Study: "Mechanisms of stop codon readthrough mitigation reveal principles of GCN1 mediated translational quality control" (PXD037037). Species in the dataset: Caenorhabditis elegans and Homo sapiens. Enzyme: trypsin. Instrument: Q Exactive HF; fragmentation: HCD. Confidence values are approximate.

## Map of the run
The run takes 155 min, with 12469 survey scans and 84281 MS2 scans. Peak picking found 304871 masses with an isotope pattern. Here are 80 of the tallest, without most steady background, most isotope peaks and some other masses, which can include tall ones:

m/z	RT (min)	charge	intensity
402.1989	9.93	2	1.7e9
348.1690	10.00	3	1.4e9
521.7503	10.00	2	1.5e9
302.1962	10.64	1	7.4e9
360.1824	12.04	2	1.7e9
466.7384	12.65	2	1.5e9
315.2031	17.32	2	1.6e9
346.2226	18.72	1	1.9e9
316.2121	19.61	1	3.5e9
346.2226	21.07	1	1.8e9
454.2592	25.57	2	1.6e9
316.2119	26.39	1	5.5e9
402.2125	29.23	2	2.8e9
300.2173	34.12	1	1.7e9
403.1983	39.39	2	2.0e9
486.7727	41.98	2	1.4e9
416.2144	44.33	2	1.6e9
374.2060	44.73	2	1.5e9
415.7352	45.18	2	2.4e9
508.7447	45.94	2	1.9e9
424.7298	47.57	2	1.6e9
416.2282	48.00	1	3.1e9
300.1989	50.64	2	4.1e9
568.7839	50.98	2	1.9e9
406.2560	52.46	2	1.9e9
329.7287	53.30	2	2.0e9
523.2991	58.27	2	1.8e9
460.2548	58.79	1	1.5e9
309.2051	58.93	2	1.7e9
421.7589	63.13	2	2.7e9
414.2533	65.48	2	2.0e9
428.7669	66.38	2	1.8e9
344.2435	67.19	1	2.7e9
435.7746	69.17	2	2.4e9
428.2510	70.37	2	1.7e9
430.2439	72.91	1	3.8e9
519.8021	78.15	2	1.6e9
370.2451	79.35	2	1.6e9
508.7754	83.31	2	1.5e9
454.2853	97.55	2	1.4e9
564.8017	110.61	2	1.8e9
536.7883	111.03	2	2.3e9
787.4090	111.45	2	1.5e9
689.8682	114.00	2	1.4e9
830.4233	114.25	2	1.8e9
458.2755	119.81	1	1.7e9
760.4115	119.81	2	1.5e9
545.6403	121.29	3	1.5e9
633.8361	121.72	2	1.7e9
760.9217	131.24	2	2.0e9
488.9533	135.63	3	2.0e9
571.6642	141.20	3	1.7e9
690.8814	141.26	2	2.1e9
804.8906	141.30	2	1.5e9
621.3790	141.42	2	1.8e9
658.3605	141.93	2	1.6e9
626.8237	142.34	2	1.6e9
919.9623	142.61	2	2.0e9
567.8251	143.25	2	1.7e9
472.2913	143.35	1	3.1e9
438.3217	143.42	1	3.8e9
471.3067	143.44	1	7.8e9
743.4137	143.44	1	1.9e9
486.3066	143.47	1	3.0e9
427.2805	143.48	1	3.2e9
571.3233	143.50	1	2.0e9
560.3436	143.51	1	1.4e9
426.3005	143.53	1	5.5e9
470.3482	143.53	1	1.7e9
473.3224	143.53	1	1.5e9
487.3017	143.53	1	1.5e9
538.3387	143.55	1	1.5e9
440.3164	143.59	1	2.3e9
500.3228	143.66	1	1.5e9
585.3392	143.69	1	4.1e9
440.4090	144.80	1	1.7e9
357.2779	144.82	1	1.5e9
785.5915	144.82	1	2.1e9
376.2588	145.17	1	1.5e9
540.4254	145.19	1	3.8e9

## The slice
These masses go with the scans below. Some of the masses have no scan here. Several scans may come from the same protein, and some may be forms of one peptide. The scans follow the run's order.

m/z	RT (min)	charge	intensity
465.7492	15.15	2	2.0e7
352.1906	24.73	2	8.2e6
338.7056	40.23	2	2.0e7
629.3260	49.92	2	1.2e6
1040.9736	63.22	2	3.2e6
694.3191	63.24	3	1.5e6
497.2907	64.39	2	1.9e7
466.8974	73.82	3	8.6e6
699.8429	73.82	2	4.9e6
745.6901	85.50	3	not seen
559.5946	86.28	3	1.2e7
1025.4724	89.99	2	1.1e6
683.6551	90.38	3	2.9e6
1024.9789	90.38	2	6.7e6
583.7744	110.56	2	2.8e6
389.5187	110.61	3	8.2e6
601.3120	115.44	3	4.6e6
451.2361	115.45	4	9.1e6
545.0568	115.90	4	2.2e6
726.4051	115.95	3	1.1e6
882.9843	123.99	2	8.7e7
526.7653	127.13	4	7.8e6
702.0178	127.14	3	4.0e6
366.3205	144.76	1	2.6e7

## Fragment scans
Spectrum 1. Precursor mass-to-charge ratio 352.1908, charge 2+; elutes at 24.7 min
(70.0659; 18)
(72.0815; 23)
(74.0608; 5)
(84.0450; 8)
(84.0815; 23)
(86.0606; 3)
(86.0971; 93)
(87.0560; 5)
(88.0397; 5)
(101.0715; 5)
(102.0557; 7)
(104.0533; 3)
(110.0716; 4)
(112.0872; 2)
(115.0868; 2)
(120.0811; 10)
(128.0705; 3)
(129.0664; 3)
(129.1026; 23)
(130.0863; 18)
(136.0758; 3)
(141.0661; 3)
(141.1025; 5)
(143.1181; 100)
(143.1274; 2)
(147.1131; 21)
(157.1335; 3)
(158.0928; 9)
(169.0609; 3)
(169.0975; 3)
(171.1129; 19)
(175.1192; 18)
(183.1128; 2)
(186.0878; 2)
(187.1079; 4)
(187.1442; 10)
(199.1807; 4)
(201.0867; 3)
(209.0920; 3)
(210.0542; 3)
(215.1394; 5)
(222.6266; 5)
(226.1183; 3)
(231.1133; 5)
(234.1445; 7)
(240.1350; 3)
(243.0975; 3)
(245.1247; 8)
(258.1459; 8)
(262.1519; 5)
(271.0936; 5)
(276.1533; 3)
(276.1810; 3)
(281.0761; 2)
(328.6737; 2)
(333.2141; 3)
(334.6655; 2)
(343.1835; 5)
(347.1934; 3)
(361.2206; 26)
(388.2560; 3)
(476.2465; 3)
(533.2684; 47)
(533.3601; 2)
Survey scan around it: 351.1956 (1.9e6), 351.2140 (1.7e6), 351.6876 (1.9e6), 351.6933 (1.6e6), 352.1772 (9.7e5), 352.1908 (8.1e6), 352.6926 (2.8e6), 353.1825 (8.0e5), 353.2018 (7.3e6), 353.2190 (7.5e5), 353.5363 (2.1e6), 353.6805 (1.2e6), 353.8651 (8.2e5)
Top hit: GLGDVSR (80%)
Explained peaks:
143.12 a2
86.10 imm. L/I
533.27 y5
361.22 y3
72.08 imm. V
171.11 b2
175.12 y1
158.09 y1-NH3
245.12 y2-NH3
262.15 y2
343.18 precursor-H2O++
88.04 imm. D
187.11 int. VS
476.25 y4
169.10 int. VS-H2O
112.09 imm. R-NH3

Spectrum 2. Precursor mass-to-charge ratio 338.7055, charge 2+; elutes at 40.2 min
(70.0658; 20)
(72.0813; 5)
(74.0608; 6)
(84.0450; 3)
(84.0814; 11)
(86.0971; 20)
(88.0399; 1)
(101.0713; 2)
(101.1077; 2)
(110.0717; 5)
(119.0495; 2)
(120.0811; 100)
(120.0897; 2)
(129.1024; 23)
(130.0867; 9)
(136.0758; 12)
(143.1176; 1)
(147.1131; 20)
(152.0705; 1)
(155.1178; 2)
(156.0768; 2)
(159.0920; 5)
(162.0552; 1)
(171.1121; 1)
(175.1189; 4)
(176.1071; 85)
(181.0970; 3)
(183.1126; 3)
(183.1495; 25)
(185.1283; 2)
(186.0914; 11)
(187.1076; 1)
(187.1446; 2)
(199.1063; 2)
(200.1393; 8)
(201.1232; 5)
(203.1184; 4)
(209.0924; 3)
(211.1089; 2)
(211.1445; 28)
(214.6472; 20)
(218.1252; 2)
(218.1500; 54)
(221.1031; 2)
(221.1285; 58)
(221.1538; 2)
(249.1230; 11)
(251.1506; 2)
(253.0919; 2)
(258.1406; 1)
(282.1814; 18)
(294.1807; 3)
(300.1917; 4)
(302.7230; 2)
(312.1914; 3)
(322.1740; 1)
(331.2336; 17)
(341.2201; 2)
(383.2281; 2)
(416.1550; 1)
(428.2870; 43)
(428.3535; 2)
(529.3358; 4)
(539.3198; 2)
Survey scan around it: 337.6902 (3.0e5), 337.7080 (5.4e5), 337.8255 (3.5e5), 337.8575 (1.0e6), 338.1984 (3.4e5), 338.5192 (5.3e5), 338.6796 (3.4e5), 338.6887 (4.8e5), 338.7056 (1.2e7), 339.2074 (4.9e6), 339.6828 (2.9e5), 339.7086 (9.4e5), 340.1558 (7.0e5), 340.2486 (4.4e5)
Top hit: unassigned

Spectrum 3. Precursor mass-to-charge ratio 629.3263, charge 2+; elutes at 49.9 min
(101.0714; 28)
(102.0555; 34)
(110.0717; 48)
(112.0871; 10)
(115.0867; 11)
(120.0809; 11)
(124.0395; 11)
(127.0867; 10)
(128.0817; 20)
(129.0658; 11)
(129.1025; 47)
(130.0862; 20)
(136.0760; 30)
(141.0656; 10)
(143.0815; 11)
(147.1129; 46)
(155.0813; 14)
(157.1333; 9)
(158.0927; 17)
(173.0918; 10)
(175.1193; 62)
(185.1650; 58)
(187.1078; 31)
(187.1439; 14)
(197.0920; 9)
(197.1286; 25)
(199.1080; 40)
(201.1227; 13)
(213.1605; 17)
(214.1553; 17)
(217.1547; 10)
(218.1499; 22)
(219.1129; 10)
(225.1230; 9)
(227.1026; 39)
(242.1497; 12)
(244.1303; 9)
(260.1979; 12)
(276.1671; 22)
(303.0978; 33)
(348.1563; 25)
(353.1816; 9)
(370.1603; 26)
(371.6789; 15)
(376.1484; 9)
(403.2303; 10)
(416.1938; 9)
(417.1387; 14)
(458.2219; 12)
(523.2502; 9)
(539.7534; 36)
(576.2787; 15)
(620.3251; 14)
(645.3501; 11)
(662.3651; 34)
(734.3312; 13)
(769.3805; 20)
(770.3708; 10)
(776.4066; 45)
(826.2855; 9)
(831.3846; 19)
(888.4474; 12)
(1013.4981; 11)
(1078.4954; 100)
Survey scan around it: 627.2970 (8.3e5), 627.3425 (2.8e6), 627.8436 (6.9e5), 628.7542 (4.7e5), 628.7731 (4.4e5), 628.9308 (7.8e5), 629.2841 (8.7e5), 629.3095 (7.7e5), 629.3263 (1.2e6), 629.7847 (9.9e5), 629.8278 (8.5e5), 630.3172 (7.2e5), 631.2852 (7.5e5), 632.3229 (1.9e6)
Top hit: QLQNEADQLAK (99%)
Explained peaks:
129.10 y1-H2O
147.11 y1
102.06 imm. E
101.07 a1
218.15 y2
130.09 y1-NH3
214.16 a2
620.33 precursor-H2O++
201.12 y2-NH3
888.45 y8
242.15 b2
645.35 y6
225.12 b2-NH3
353.18 b3-NH3

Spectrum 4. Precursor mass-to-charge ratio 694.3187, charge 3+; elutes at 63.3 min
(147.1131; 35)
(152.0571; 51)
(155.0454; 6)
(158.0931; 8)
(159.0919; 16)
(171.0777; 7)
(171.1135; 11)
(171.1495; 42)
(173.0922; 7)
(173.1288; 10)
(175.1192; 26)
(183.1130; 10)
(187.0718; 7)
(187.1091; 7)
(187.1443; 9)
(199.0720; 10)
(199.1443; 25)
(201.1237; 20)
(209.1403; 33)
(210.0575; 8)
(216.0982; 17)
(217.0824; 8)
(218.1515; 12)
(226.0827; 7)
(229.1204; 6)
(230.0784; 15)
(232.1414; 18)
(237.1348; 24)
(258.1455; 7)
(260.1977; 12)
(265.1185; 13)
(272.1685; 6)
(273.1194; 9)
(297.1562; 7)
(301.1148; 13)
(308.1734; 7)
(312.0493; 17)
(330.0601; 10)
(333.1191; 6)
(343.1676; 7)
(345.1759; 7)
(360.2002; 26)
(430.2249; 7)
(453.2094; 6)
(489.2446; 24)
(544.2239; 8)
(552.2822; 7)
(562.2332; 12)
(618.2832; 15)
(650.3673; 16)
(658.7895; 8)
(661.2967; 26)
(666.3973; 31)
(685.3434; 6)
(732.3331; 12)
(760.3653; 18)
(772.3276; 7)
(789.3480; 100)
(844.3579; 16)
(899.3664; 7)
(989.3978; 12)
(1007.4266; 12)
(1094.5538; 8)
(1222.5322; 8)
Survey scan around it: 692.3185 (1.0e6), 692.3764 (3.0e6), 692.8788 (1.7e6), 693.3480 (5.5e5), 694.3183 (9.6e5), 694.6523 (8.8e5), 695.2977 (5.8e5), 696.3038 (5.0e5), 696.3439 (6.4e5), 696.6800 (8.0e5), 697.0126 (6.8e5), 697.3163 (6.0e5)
Top hit: VVGC(cam)SSAVVTNW(diox)GNEEQGR (90%)
Explained peaks:
789.35 y7
171.15 a2
175.12 y1
360.20 y3
661.30 b7
199.14 b2
489.24 y4
201.12 int. VT
232.14 y2
760.37 b8
216.10 int. TN
159.09 imm. W
618.28 y5
301.11 int. GNE
732.33 y6
1007.43 y8
989.40 y8-H2O
171.11 int. AV
173.13 int. VT-CO
183.11 int. VT-H2O
1222.53 y10
158.09 y1-NH3
258.15 int. SAV
343.17 y3-NH3
345.18 int. SSAV
772.33 y7-NH3
333.12 int. NW(diox)

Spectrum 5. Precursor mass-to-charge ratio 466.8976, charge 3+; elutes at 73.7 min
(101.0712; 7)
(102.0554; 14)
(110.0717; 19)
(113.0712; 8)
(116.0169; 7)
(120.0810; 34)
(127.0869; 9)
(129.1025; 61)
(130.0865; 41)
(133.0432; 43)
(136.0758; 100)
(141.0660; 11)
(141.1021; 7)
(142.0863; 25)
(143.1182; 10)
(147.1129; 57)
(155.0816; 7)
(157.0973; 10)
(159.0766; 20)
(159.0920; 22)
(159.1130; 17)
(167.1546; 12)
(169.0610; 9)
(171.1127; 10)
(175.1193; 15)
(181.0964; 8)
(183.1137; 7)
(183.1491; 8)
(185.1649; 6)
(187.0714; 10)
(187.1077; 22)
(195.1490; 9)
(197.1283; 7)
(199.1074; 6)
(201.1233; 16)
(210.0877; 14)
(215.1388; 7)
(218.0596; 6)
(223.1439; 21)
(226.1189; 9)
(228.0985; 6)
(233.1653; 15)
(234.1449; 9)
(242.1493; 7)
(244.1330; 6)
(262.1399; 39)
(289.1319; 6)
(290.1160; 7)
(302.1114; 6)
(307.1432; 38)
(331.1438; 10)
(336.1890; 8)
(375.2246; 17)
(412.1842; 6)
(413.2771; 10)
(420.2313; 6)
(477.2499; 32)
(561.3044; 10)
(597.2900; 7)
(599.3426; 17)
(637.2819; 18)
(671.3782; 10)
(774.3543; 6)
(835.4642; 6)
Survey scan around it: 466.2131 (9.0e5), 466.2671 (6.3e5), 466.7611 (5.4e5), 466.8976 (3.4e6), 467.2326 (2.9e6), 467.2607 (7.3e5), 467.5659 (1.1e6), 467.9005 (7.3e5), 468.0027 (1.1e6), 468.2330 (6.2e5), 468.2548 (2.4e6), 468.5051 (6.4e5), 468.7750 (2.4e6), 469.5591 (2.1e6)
Top hit: K(cm)IIGEYC(cam)GLC(cam)K (75%)
Explained peaks:
136.08 imm. Y
129.10 y1-H2O
147.11 y1
133.04 imm. C(cam)
130.09 y1-NH3
307.14 y2
477.25 y4
142.09 b2-NH3++
637.28 y5
159.11 a1
599.34 b5
102.06 imm. E
413.28 b3
331.14 int. C(cam)GL
290.12 y2-NH3
289.13 y2-H2O
420.23 y3

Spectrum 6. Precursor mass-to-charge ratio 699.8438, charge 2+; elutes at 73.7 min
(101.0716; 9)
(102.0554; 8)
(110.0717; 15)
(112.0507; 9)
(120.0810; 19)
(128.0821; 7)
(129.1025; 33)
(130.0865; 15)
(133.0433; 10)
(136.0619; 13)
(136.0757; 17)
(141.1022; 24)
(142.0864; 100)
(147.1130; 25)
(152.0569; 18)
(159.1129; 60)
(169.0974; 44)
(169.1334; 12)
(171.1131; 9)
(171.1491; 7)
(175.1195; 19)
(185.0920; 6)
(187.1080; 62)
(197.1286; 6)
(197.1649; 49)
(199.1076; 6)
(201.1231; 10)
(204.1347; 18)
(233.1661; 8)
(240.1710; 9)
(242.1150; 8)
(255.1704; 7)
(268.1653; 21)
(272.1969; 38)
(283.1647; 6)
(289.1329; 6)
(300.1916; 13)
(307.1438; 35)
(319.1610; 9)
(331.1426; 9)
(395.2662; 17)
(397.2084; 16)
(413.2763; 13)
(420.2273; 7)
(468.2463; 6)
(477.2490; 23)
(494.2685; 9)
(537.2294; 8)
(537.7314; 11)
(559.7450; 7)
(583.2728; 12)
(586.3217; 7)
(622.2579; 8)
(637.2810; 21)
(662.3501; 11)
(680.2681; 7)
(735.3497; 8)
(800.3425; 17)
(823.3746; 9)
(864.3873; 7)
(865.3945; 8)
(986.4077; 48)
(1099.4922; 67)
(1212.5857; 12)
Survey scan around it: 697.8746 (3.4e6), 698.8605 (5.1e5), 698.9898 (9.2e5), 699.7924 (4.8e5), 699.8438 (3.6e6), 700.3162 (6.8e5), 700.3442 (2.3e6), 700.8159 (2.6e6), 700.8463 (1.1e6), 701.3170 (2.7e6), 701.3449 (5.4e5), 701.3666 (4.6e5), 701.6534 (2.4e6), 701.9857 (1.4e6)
Top hit: K(cm)IIGEYC(cam)GLC(cam)K (75%)
Explained peaks:
1099.49 y9
159.11 a1
986.41 y8
272.20 a2
307.14 y2
129.10 y1-H2O
147.11 y1
477.25 y4
637.28 y5
800.34 y6
395.27 b3-H2O
136.08 imm. Y
130.09 y1-NH3
413.28 b3
300.19 b2
1212.59 y10
133.04 imm. C(cam)
331.14 int. C(cam)GL
102.06 imm. E
420.23 y3
283.16 b2-NH3
289.13 y2-H2O

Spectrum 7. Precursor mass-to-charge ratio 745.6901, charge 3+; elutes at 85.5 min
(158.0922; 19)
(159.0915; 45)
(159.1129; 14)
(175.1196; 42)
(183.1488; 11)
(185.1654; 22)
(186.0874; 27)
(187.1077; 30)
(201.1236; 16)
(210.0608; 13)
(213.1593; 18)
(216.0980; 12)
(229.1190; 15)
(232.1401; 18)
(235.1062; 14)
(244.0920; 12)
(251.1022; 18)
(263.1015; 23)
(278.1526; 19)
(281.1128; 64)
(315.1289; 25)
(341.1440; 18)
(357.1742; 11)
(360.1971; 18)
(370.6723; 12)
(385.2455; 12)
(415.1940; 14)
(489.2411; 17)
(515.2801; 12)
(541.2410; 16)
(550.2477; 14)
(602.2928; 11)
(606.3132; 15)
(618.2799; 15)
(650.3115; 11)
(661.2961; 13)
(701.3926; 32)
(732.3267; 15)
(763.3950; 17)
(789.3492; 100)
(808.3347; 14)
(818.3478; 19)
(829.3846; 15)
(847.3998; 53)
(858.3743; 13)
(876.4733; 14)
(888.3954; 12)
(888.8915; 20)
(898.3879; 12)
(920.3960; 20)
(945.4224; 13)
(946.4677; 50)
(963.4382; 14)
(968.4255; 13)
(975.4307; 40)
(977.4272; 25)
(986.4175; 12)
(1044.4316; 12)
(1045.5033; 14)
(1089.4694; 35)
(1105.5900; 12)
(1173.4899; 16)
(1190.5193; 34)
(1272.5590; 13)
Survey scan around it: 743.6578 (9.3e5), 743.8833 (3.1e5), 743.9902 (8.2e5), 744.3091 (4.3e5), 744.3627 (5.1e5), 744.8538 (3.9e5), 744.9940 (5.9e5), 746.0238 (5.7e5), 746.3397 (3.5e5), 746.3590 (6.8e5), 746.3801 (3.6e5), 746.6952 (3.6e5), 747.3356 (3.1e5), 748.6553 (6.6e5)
Compared with scan 4, the neutral mass is about 154.11 Da heavier. Recurring here: that scan's y1, y2, y3, y4, y5, y6 and y7.
Top hit: K(cm)VVGC(cam)SSAVVTNWGNEEQGR (75%)
Explained peaks:
789.35 y7
847.40 b8
946.47 b9
159.09 imm. W
175.12 y1
975.43 y8
1089.47 y9
1190.52 y10
186.09 int. QG
315.13 int. EQG
888.89 y16-NH3++
158.09 y1-NH3
360.20 y3
232.14 y2
489.24 y4
1173.49 y10-NH3
201.12 int. VT
732.33 y6
829.38 b8-H2O
618.28 y5
415.19 b8-H2O++
159.11 a1
1272.56 y11-NH3
888.40 y16-H2O++
385.25 b3
244.09 int. NE
216.10 int. TN
602.29 b5

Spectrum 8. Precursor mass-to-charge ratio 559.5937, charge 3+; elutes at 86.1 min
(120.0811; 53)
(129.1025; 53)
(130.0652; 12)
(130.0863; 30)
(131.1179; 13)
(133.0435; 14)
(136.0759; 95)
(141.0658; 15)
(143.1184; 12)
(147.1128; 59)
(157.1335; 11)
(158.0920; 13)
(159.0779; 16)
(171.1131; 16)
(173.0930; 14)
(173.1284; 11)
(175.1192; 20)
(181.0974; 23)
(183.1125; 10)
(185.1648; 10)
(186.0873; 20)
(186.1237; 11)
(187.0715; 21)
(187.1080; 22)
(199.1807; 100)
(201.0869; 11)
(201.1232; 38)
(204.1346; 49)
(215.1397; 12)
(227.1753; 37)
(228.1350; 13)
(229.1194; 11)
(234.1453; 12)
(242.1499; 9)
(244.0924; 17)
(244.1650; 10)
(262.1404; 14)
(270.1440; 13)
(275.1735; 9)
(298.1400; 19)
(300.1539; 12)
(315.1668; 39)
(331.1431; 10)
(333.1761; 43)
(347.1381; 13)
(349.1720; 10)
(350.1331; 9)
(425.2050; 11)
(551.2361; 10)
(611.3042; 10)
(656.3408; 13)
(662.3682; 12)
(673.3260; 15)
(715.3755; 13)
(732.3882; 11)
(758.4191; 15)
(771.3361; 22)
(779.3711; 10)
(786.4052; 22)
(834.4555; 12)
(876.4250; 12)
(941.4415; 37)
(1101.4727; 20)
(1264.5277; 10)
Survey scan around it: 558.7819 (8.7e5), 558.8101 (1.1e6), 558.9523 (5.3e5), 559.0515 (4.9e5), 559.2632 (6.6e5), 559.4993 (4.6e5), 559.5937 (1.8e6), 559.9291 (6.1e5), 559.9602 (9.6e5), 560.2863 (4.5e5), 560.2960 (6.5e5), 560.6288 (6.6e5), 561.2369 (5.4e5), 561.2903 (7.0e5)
Top hit: IIGEYC(cam)GLC(cam)K(cm)YDK (75%)
Explained peaks:
199.18 a2
136.08 imm. Y
147.11 y1
129.10 y1-H2O
227.18 b2
941.44 y7
130.09 y1-NH3
771.34 y5
1101.47 y8
262.14 y2
133.04 imm. C(cam)
300.15 int. IGE
425.21 y3
551.24 y8++
331.14 int. C(cam)GL
611.30 y4
1264.53 y9
350.13 int. GEY

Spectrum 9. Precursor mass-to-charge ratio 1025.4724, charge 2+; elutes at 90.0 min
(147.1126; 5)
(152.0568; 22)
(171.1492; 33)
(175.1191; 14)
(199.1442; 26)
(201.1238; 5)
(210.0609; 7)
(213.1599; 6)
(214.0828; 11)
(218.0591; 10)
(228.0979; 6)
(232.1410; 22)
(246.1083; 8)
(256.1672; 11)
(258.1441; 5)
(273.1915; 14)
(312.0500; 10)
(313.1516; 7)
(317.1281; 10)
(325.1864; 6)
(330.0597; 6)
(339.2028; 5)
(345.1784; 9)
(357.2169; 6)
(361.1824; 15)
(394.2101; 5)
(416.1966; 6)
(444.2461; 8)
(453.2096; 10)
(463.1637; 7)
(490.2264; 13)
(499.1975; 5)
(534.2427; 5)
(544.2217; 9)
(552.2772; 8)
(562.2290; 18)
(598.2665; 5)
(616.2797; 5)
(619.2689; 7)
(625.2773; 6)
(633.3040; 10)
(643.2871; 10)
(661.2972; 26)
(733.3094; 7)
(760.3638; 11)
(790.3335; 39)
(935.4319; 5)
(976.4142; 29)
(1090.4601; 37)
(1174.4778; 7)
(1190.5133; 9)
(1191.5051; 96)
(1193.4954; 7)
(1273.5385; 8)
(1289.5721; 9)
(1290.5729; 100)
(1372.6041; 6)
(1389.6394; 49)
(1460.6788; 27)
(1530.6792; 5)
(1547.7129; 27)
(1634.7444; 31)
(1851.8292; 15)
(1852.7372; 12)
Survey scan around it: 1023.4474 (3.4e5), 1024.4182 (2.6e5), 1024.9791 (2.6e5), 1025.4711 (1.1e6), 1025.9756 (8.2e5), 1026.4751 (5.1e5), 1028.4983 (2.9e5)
Relative to scan 4, the neutral mass is about 31.00 Da lighter. Recurring here: that scan's b2, b7, b8, y1 and y2. Moved by the same mass: scan 4's y8 to 976.41, y10 to 1191.51.
Top hit: VVGC(cam)SSAVVTNWGNEEQ(deam)GR (99%)
Explained peaks:
1290.57 y11
1191.51 y10
1389.64 y12
790.33 y7
1090.46 y9
171.15 a2
1634.74 y15
976.41 y8
1460.68 y13
1547.71 y14
199.14 b2
661.30 b7
232.14 y2
361.18 y3
175.12 y1
490.23 y4
256.17 b3
760.36 b8
633.30 a7
317.13 int. VGC(cam)
218.06 int. GC(cam)
643.29 b7-H2O
345.18 int. SSAV
1273.54 y11-NH3
246.11 int. SSA
1174.48 y10-NH3
619.27 y5
733.31 y6
228.10 int. SSA-H2O
357.22 int. SAVV
1372.60 y12-NH3
416.20 b4
201.12 int. VT
258.14 int. SAV
1530.68 y14-NH3

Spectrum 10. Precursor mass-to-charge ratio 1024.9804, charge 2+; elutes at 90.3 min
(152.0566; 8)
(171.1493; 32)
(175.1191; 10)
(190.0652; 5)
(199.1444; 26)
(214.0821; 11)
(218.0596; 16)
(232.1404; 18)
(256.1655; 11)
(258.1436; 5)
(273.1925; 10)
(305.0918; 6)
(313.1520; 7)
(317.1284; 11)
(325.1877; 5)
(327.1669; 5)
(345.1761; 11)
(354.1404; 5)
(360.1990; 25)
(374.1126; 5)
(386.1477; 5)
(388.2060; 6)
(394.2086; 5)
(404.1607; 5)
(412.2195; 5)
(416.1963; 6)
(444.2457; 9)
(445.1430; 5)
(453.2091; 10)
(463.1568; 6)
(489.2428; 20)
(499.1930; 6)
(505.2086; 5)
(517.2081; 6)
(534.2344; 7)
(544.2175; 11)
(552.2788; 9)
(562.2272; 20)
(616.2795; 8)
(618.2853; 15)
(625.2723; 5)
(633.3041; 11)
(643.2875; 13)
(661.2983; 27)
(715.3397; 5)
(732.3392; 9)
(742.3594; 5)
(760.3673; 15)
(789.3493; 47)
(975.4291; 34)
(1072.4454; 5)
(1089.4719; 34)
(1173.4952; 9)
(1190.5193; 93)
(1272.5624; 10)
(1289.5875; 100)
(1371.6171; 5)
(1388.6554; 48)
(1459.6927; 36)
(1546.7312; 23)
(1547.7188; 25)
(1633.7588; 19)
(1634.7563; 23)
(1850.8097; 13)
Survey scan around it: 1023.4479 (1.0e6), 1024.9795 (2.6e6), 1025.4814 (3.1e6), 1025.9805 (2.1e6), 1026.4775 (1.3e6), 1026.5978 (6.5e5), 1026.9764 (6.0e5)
Compared with scan 9, this peptide measures about 0.98 Da lighter. Recurring here: that scan's b2, b3, b4, b7, b8, y1 and y2. Shifted by that mass: that scan's y3 to 360.20, y4 to 489.24, y5 to 618.29, y7 to 789.35, y8 to 975.43.
Top hit: VVGC(cam)SSAVVTNWGNEEQGR (99%)
Explained peaks:
1289.59 y11
1190.52 y10
1388.66 y12
789.35 y7
1459.69 y13
1089.47 y9
975.43 y8
171.15 a2
661.30 b7
199.14 b2
360.20 y3
1546.73 y14
1634.76 y15 isotope
489.24 y4
1633.76 y15
232.14 y2
218.06 int. GC(cam)
618.29 y5
760.37 b8
1850.81 y17
643.29 b7-H2O
256.17 b3
317.13 int. VGC(cam)
633.30 a7
345.18 int. SSAV
1272.56 y11-NH3
175.12 y1
1173.50 y10-NH3
416.20 b4
305.09 int. GC(cam)S
742.36 b8-H2O
404.16 int. VGC(cam)S
258.14 int. SAV
190.07 int. GC(cam)-CO
1072.45 y9-NH3

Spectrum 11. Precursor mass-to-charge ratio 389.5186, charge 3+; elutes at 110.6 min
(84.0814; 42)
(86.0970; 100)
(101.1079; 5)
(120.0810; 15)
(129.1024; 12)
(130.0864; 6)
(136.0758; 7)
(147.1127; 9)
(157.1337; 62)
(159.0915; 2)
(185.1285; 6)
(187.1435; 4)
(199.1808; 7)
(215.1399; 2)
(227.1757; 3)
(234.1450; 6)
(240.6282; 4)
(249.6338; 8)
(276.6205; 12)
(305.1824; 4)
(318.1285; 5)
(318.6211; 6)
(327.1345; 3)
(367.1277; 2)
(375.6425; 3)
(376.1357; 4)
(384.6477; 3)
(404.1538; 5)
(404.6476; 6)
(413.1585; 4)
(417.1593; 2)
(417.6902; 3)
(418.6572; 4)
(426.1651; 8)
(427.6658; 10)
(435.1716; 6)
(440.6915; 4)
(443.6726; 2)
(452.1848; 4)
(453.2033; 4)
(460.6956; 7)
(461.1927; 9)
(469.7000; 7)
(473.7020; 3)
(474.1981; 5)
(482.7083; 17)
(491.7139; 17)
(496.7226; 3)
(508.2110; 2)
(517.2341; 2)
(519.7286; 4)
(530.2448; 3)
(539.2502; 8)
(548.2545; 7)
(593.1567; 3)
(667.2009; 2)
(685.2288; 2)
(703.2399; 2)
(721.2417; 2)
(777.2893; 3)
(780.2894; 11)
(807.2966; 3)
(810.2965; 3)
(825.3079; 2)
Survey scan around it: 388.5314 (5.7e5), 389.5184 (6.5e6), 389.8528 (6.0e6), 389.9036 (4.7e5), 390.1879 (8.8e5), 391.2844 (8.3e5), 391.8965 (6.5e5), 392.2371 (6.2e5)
Top hit: AILTDYFASK with a calcium ion in place of two protons (+37.947 Da) (unlocalised) (90%)
Explained peaks:
86.10 imm. L/I
157.13 a2
84.08 imm. K-NH3
491.71 y8++
482.71 y8-H2O++
120.08 imm. F
129.10 y1-H2O
147.11 y1
539.25 y9-H2O++
426.17 y7-H2O++
199.18 int. IL-CO
548.25 y9++
136.08 imm. Y
185.13 b2
234.15 y2
130.09 y1-NH3
435.17 y7++
101.11 imm. K
187.14 int. LT-CO
376.14 y6-NH3++
305.18 y3
384.65 y6++
375.64 y6-H2O++
227.18 int. IL
215.14 int. LT

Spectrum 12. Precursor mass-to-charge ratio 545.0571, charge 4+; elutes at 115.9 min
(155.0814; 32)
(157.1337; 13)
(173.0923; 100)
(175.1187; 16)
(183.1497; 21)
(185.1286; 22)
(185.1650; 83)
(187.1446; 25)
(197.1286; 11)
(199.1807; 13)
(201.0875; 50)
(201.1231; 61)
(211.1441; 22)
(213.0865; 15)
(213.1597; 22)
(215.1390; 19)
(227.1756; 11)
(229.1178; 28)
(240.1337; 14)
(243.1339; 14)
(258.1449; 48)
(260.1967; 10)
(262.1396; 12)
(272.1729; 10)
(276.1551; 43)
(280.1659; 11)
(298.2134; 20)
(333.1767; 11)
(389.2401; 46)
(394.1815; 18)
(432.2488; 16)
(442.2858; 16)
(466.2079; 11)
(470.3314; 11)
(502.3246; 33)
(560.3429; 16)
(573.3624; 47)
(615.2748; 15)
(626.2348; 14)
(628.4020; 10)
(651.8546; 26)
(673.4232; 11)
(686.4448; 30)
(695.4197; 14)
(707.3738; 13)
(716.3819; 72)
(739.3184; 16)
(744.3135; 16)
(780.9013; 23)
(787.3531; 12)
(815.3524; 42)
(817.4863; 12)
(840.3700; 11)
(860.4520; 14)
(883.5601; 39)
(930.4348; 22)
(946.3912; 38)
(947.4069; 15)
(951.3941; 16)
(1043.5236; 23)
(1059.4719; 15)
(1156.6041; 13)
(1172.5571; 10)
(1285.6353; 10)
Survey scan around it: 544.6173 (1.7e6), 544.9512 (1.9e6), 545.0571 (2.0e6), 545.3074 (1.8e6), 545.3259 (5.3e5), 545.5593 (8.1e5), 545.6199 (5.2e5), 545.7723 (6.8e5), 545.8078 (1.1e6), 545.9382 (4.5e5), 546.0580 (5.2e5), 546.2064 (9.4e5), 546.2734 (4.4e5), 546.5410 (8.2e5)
Top hit: LVETLC(cam)AEHQIPLIKVADK (90%)
Explained peaks:
185.17 a2
883.56 y8
213.16 b2
442.29 y8++
432.25 y4
560.34 y5
262.14 y2
673.42 y6
333.18 y3
Another precursor seems to contribute: AEEEREAMLALLEK [z=3] - b2 201.09, y2 276.16, y3 389.24, y4 502.32, y5 573.36, b5 615.27, y6 686.44, b6 744.31, b7 815.35, y7 817.49, b8 946.39, b9 1059.47

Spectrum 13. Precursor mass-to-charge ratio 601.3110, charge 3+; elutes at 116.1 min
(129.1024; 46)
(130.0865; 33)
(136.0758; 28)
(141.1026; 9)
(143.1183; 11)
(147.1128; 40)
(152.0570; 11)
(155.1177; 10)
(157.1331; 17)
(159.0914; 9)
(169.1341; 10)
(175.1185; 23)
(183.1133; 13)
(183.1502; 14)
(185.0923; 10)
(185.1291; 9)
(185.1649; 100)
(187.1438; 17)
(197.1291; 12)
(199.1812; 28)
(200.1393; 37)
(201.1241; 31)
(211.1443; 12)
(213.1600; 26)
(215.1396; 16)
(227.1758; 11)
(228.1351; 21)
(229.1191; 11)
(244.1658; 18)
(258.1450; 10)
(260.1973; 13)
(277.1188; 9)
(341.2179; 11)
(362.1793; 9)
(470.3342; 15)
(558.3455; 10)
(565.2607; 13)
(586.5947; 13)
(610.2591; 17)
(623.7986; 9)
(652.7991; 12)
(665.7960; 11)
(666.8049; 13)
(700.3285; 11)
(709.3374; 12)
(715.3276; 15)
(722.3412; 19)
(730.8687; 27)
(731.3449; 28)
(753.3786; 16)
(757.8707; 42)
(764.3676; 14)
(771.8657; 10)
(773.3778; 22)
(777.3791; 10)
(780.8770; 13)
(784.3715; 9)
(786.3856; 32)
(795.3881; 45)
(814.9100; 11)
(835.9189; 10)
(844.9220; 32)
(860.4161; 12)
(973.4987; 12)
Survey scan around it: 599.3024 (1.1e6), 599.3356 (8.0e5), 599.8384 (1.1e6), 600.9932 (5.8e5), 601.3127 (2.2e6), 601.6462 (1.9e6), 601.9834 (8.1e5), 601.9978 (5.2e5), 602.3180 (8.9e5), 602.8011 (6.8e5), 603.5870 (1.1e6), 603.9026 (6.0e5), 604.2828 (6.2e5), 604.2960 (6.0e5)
Top hit: LVETLC(cam)AEHQIPLIK plus a calcium ion in place of two protons (+37.947 Da), site not determined (90%)
Explained peaks:
185.16 a2
129.10 y1-H2O
795.39 y13++
147.11 y1
130.09 y1-NH3
786.39 y13-H2O++
844.92 y14++
730.87 y12++
213.16 b2
610.26 b10++
187.14 y3++
470.33 y4
715.33 b12++
666.80 b11++
260.20 y2
771.87 b13++
835.92 y14-H2O++
623.80 y10++

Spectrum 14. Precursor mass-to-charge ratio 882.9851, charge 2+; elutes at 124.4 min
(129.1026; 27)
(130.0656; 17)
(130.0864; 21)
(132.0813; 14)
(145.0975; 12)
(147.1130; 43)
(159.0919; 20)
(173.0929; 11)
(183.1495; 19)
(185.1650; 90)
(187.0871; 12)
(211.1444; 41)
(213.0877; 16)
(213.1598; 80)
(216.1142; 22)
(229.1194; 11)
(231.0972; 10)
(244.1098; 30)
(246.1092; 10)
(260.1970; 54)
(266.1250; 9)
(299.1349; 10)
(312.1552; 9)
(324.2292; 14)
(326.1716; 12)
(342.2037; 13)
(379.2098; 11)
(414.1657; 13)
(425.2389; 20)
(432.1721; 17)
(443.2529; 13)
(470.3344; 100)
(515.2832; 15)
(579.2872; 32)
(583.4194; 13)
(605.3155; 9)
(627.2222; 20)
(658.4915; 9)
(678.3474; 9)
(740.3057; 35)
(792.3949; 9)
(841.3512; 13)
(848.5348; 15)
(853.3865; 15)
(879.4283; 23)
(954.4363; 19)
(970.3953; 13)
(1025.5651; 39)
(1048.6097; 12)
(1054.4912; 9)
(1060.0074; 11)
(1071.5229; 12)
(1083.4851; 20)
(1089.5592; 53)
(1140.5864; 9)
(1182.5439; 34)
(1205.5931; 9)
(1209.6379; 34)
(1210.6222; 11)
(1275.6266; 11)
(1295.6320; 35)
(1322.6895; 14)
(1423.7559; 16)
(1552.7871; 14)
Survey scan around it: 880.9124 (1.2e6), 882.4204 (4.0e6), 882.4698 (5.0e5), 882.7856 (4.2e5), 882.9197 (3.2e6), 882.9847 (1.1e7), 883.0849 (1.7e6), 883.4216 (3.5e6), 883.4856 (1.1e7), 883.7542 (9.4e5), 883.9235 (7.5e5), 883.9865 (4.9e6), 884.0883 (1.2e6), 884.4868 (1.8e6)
Top hit: not identified

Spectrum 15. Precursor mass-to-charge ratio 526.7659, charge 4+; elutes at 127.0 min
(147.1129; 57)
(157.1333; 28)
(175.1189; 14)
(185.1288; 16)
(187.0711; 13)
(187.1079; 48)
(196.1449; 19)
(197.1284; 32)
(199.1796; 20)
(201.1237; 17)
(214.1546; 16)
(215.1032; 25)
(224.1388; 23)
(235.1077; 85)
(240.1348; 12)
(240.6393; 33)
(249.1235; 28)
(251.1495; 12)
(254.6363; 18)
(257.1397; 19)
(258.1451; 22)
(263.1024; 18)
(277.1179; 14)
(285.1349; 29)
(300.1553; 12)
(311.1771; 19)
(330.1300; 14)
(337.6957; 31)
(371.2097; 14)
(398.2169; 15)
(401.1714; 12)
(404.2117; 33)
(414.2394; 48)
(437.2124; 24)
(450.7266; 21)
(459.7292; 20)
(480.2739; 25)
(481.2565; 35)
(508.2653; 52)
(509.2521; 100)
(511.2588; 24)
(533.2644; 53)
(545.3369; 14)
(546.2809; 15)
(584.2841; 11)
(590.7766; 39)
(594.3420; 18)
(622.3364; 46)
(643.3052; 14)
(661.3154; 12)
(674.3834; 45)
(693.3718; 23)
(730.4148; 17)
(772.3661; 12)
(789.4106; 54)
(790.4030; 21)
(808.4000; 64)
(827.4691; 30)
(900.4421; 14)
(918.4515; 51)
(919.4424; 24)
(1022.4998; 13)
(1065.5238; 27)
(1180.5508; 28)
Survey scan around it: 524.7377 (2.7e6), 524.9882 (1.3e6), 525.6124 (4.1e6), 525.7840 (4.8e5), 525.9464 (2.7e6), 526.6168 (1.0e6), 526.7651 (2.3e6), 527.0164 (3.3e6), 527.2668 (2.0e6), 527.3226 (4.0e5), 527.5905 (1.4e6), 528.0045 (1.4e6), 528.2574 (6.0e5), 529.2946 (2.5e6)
Top hit: QLFHLADVDFEDERLEK (90%)
Explained peaks:
509.25 b4-NH3
235.11 int. DF-CO
808.40 b7-NH3
147.11 y1
789.41 y6
533.26 y8++
508.27 b4-H2O
918.45 y7
187.11 int. DV-CO
622.34 b5-NH3
674.38 y5
590.78 y9++
404.21 b7-H2O++
337.70 y5++
285.13 int. FH
157.13 int. LA-CO
249.12 int. FE-CO
1180.55 y9
1065.52 y8
215.10 int. DV
511.26 b9-H2O++
437.21 int. HLAD
693.37 b6-NH3
224.14 b2-H2O
258.15 y2-H2O
450.73 y7-H2O++
459.73 y7++
257.14 int. FH-CO
311.18 b5-H2O++
254.64 b4-H2O++
263.10 int. DF
185.13 int. LA
214.15 a2
398.22 int. LFH
330.13 int. DVD
277.12 int. FE
900.44 y7-H2O
545.34 y4
371.21 b3-H2O
1022.50 b9-NH3
187.07 int. AD
300.16 int. LAD
251.15 int. HL

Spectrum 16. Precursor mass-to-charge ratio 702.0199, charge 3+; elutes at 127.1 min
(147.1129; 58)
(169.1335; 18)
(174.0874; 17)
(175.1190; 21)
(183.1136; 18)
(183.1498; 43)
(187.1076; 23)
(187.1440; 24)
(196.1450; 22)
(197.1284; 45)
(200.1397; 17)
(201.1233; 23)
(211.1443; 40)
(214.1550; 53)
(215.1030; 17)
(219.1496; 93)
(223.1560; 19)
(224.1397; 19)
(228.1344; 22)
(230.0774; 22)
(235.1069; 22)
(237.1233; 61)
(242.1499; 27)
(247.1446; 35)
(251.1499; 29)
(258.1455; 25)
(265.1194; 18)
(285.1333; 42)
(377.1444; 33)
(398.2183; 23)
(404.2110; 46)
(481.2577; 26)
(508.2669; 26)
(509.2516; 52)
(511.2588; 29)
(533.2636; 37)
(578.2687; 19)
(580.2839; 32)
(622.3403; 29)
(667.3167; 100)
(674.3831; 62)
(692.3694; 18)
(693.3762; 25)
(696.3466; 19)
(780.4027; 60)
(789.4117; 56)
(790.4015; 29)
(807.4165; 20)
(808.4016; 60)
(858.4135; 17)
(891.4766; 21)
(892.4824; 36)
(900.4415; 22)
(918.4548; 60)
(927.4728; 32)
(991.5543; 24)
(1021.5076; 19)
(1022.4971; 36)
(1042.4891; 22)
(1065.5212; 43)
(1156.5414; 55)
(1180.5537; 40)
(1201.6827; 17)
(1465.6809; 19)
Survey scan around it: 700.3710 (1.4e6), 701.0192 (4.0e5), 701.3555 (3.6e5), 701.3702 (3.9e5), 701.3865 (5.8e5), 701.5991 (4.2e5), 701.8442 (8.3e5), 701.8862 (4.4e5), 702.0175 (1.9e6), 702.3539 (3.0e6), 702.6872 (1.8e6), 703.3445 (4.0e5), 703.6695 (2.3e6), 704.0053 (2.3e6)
The same neutral mass as scan 15, at another charge and at about the same time. Shared peaks include scan 15's y1, y5, y6, y7, y8, y8++ and y9.
Top hit: QLFHLADVDFEDERLEK (99%)
Explained peaks:
674.38 y5
808.40 b7-NH3
918.45 y7
147.11 y1
789.41 y6
214.16 a2
509.25 b4-NH3
404.21 b7-H2O++
1065.52 y8
285.13 int. FH
1180.55 y9
533.26 y8++
1022.50 b9-NH3
251.15 int. HL
511.26 b9-H2O++
622.34 b5-NH3
242.15 b2
508.27 b4-H2O
693.38 b6-NH3
258.15 y2-H2O
187.11 int. DV-CO
398.22 int. LFH
900.44 y7-H2O
807.42 b7-H2O
224.14 b2-H2O
223.16 int. HL-CO
1465.68 y12
696.35 precursor-NH3+++
1021.51 b9-H2O
858.41 b14++
215.10 int. DV

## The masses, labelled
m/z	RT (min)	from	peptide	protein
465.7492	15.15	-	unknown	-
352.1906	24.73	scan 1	GLGDVSR (uncertain)	gst-13, if the peptide is right
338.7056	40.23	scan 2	unknown	-
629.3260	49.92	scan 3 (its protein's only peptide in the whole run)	QLQNEADQLAK	metl-17 (rests on one peptide)
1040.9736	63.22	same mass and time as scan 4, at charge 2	VVGC(cam)SSAVVTNW(diox)GNEEQGR	rps-12
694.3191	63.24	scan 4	VVGC(cam)SSAVVTNW(diox)GNEEQGR	rps-12
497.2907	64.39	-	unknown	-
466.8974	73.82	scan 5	K(cm)IIGEYC(cam)GLC(cam)K (uncertain)	rps-12, if the peptide is right
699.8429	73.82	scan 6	K(cm)IIGEYC(cam)GLC(cam)K (uncertain)	rps-12, if the peptide is right
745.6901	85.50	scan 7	K(cm)VVGC(cam)SSAVVTNWGNEEQGR (uncertain)	rps-12, if the peptide is right
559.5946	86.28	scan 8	IIGEYC(cam)GLC(cam)K(cm)YDK (uncertain)	rps-12, if the peptide is right
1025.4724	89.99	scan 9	VVGC(cam)SSAVVTNWGNEEQ(deam)GR	rps-12
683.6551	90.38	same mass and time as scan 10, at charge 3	VVGC(cam)SSAVVTNWGNEEQGR	rps-12
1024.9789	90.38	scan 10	VVGC(cam)SSAVVTNWGNEEQGR	rps-12
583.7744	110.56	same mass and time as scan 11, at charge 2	AILTDYFASK + a calcium ion in place of two protons (+37.947 Da) (site open)	rps-12
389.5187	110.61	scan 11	AILTDYFASK with a calcium ion in place of two protons (+37.947 Da); the site is not settled	rps-12
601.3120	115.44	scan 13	LVETLC(cam)AEHQIPLIK and a calcium ion in place of two protons (+37.947 Da), position not fixed by the fragments	rps-12
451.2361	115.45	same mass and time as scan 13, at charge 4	LVETLC(cam)AEHQIPLIK with a calcium ion in place of two protons (+37.947 Da) (unlocalised)	rps-12
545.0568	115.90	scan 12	LVETLC(cam)AEHQIPLIKVADK	rps-12
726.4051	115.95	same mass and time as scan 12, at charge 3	LVETLC(cam)AEHQIPLIKVADK	rps-12
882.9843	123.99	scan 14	unknown	-
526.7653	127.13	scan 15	QLFHLADVDFEDERLEK	gst-13
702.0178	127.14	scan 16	QLFHLADVDFEDERLEK	gst-13
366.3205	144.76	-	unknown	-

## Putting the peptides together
- Scans 4, 9, 10, 11, 12 and 13: 4 peptides of Small ribosomal subunit protein eS12 (rps-12, P49196). These scans cover residues 72-90 and 111-139 of its 140 residues. Scans 5, 6, 7 and 8 may belong here too.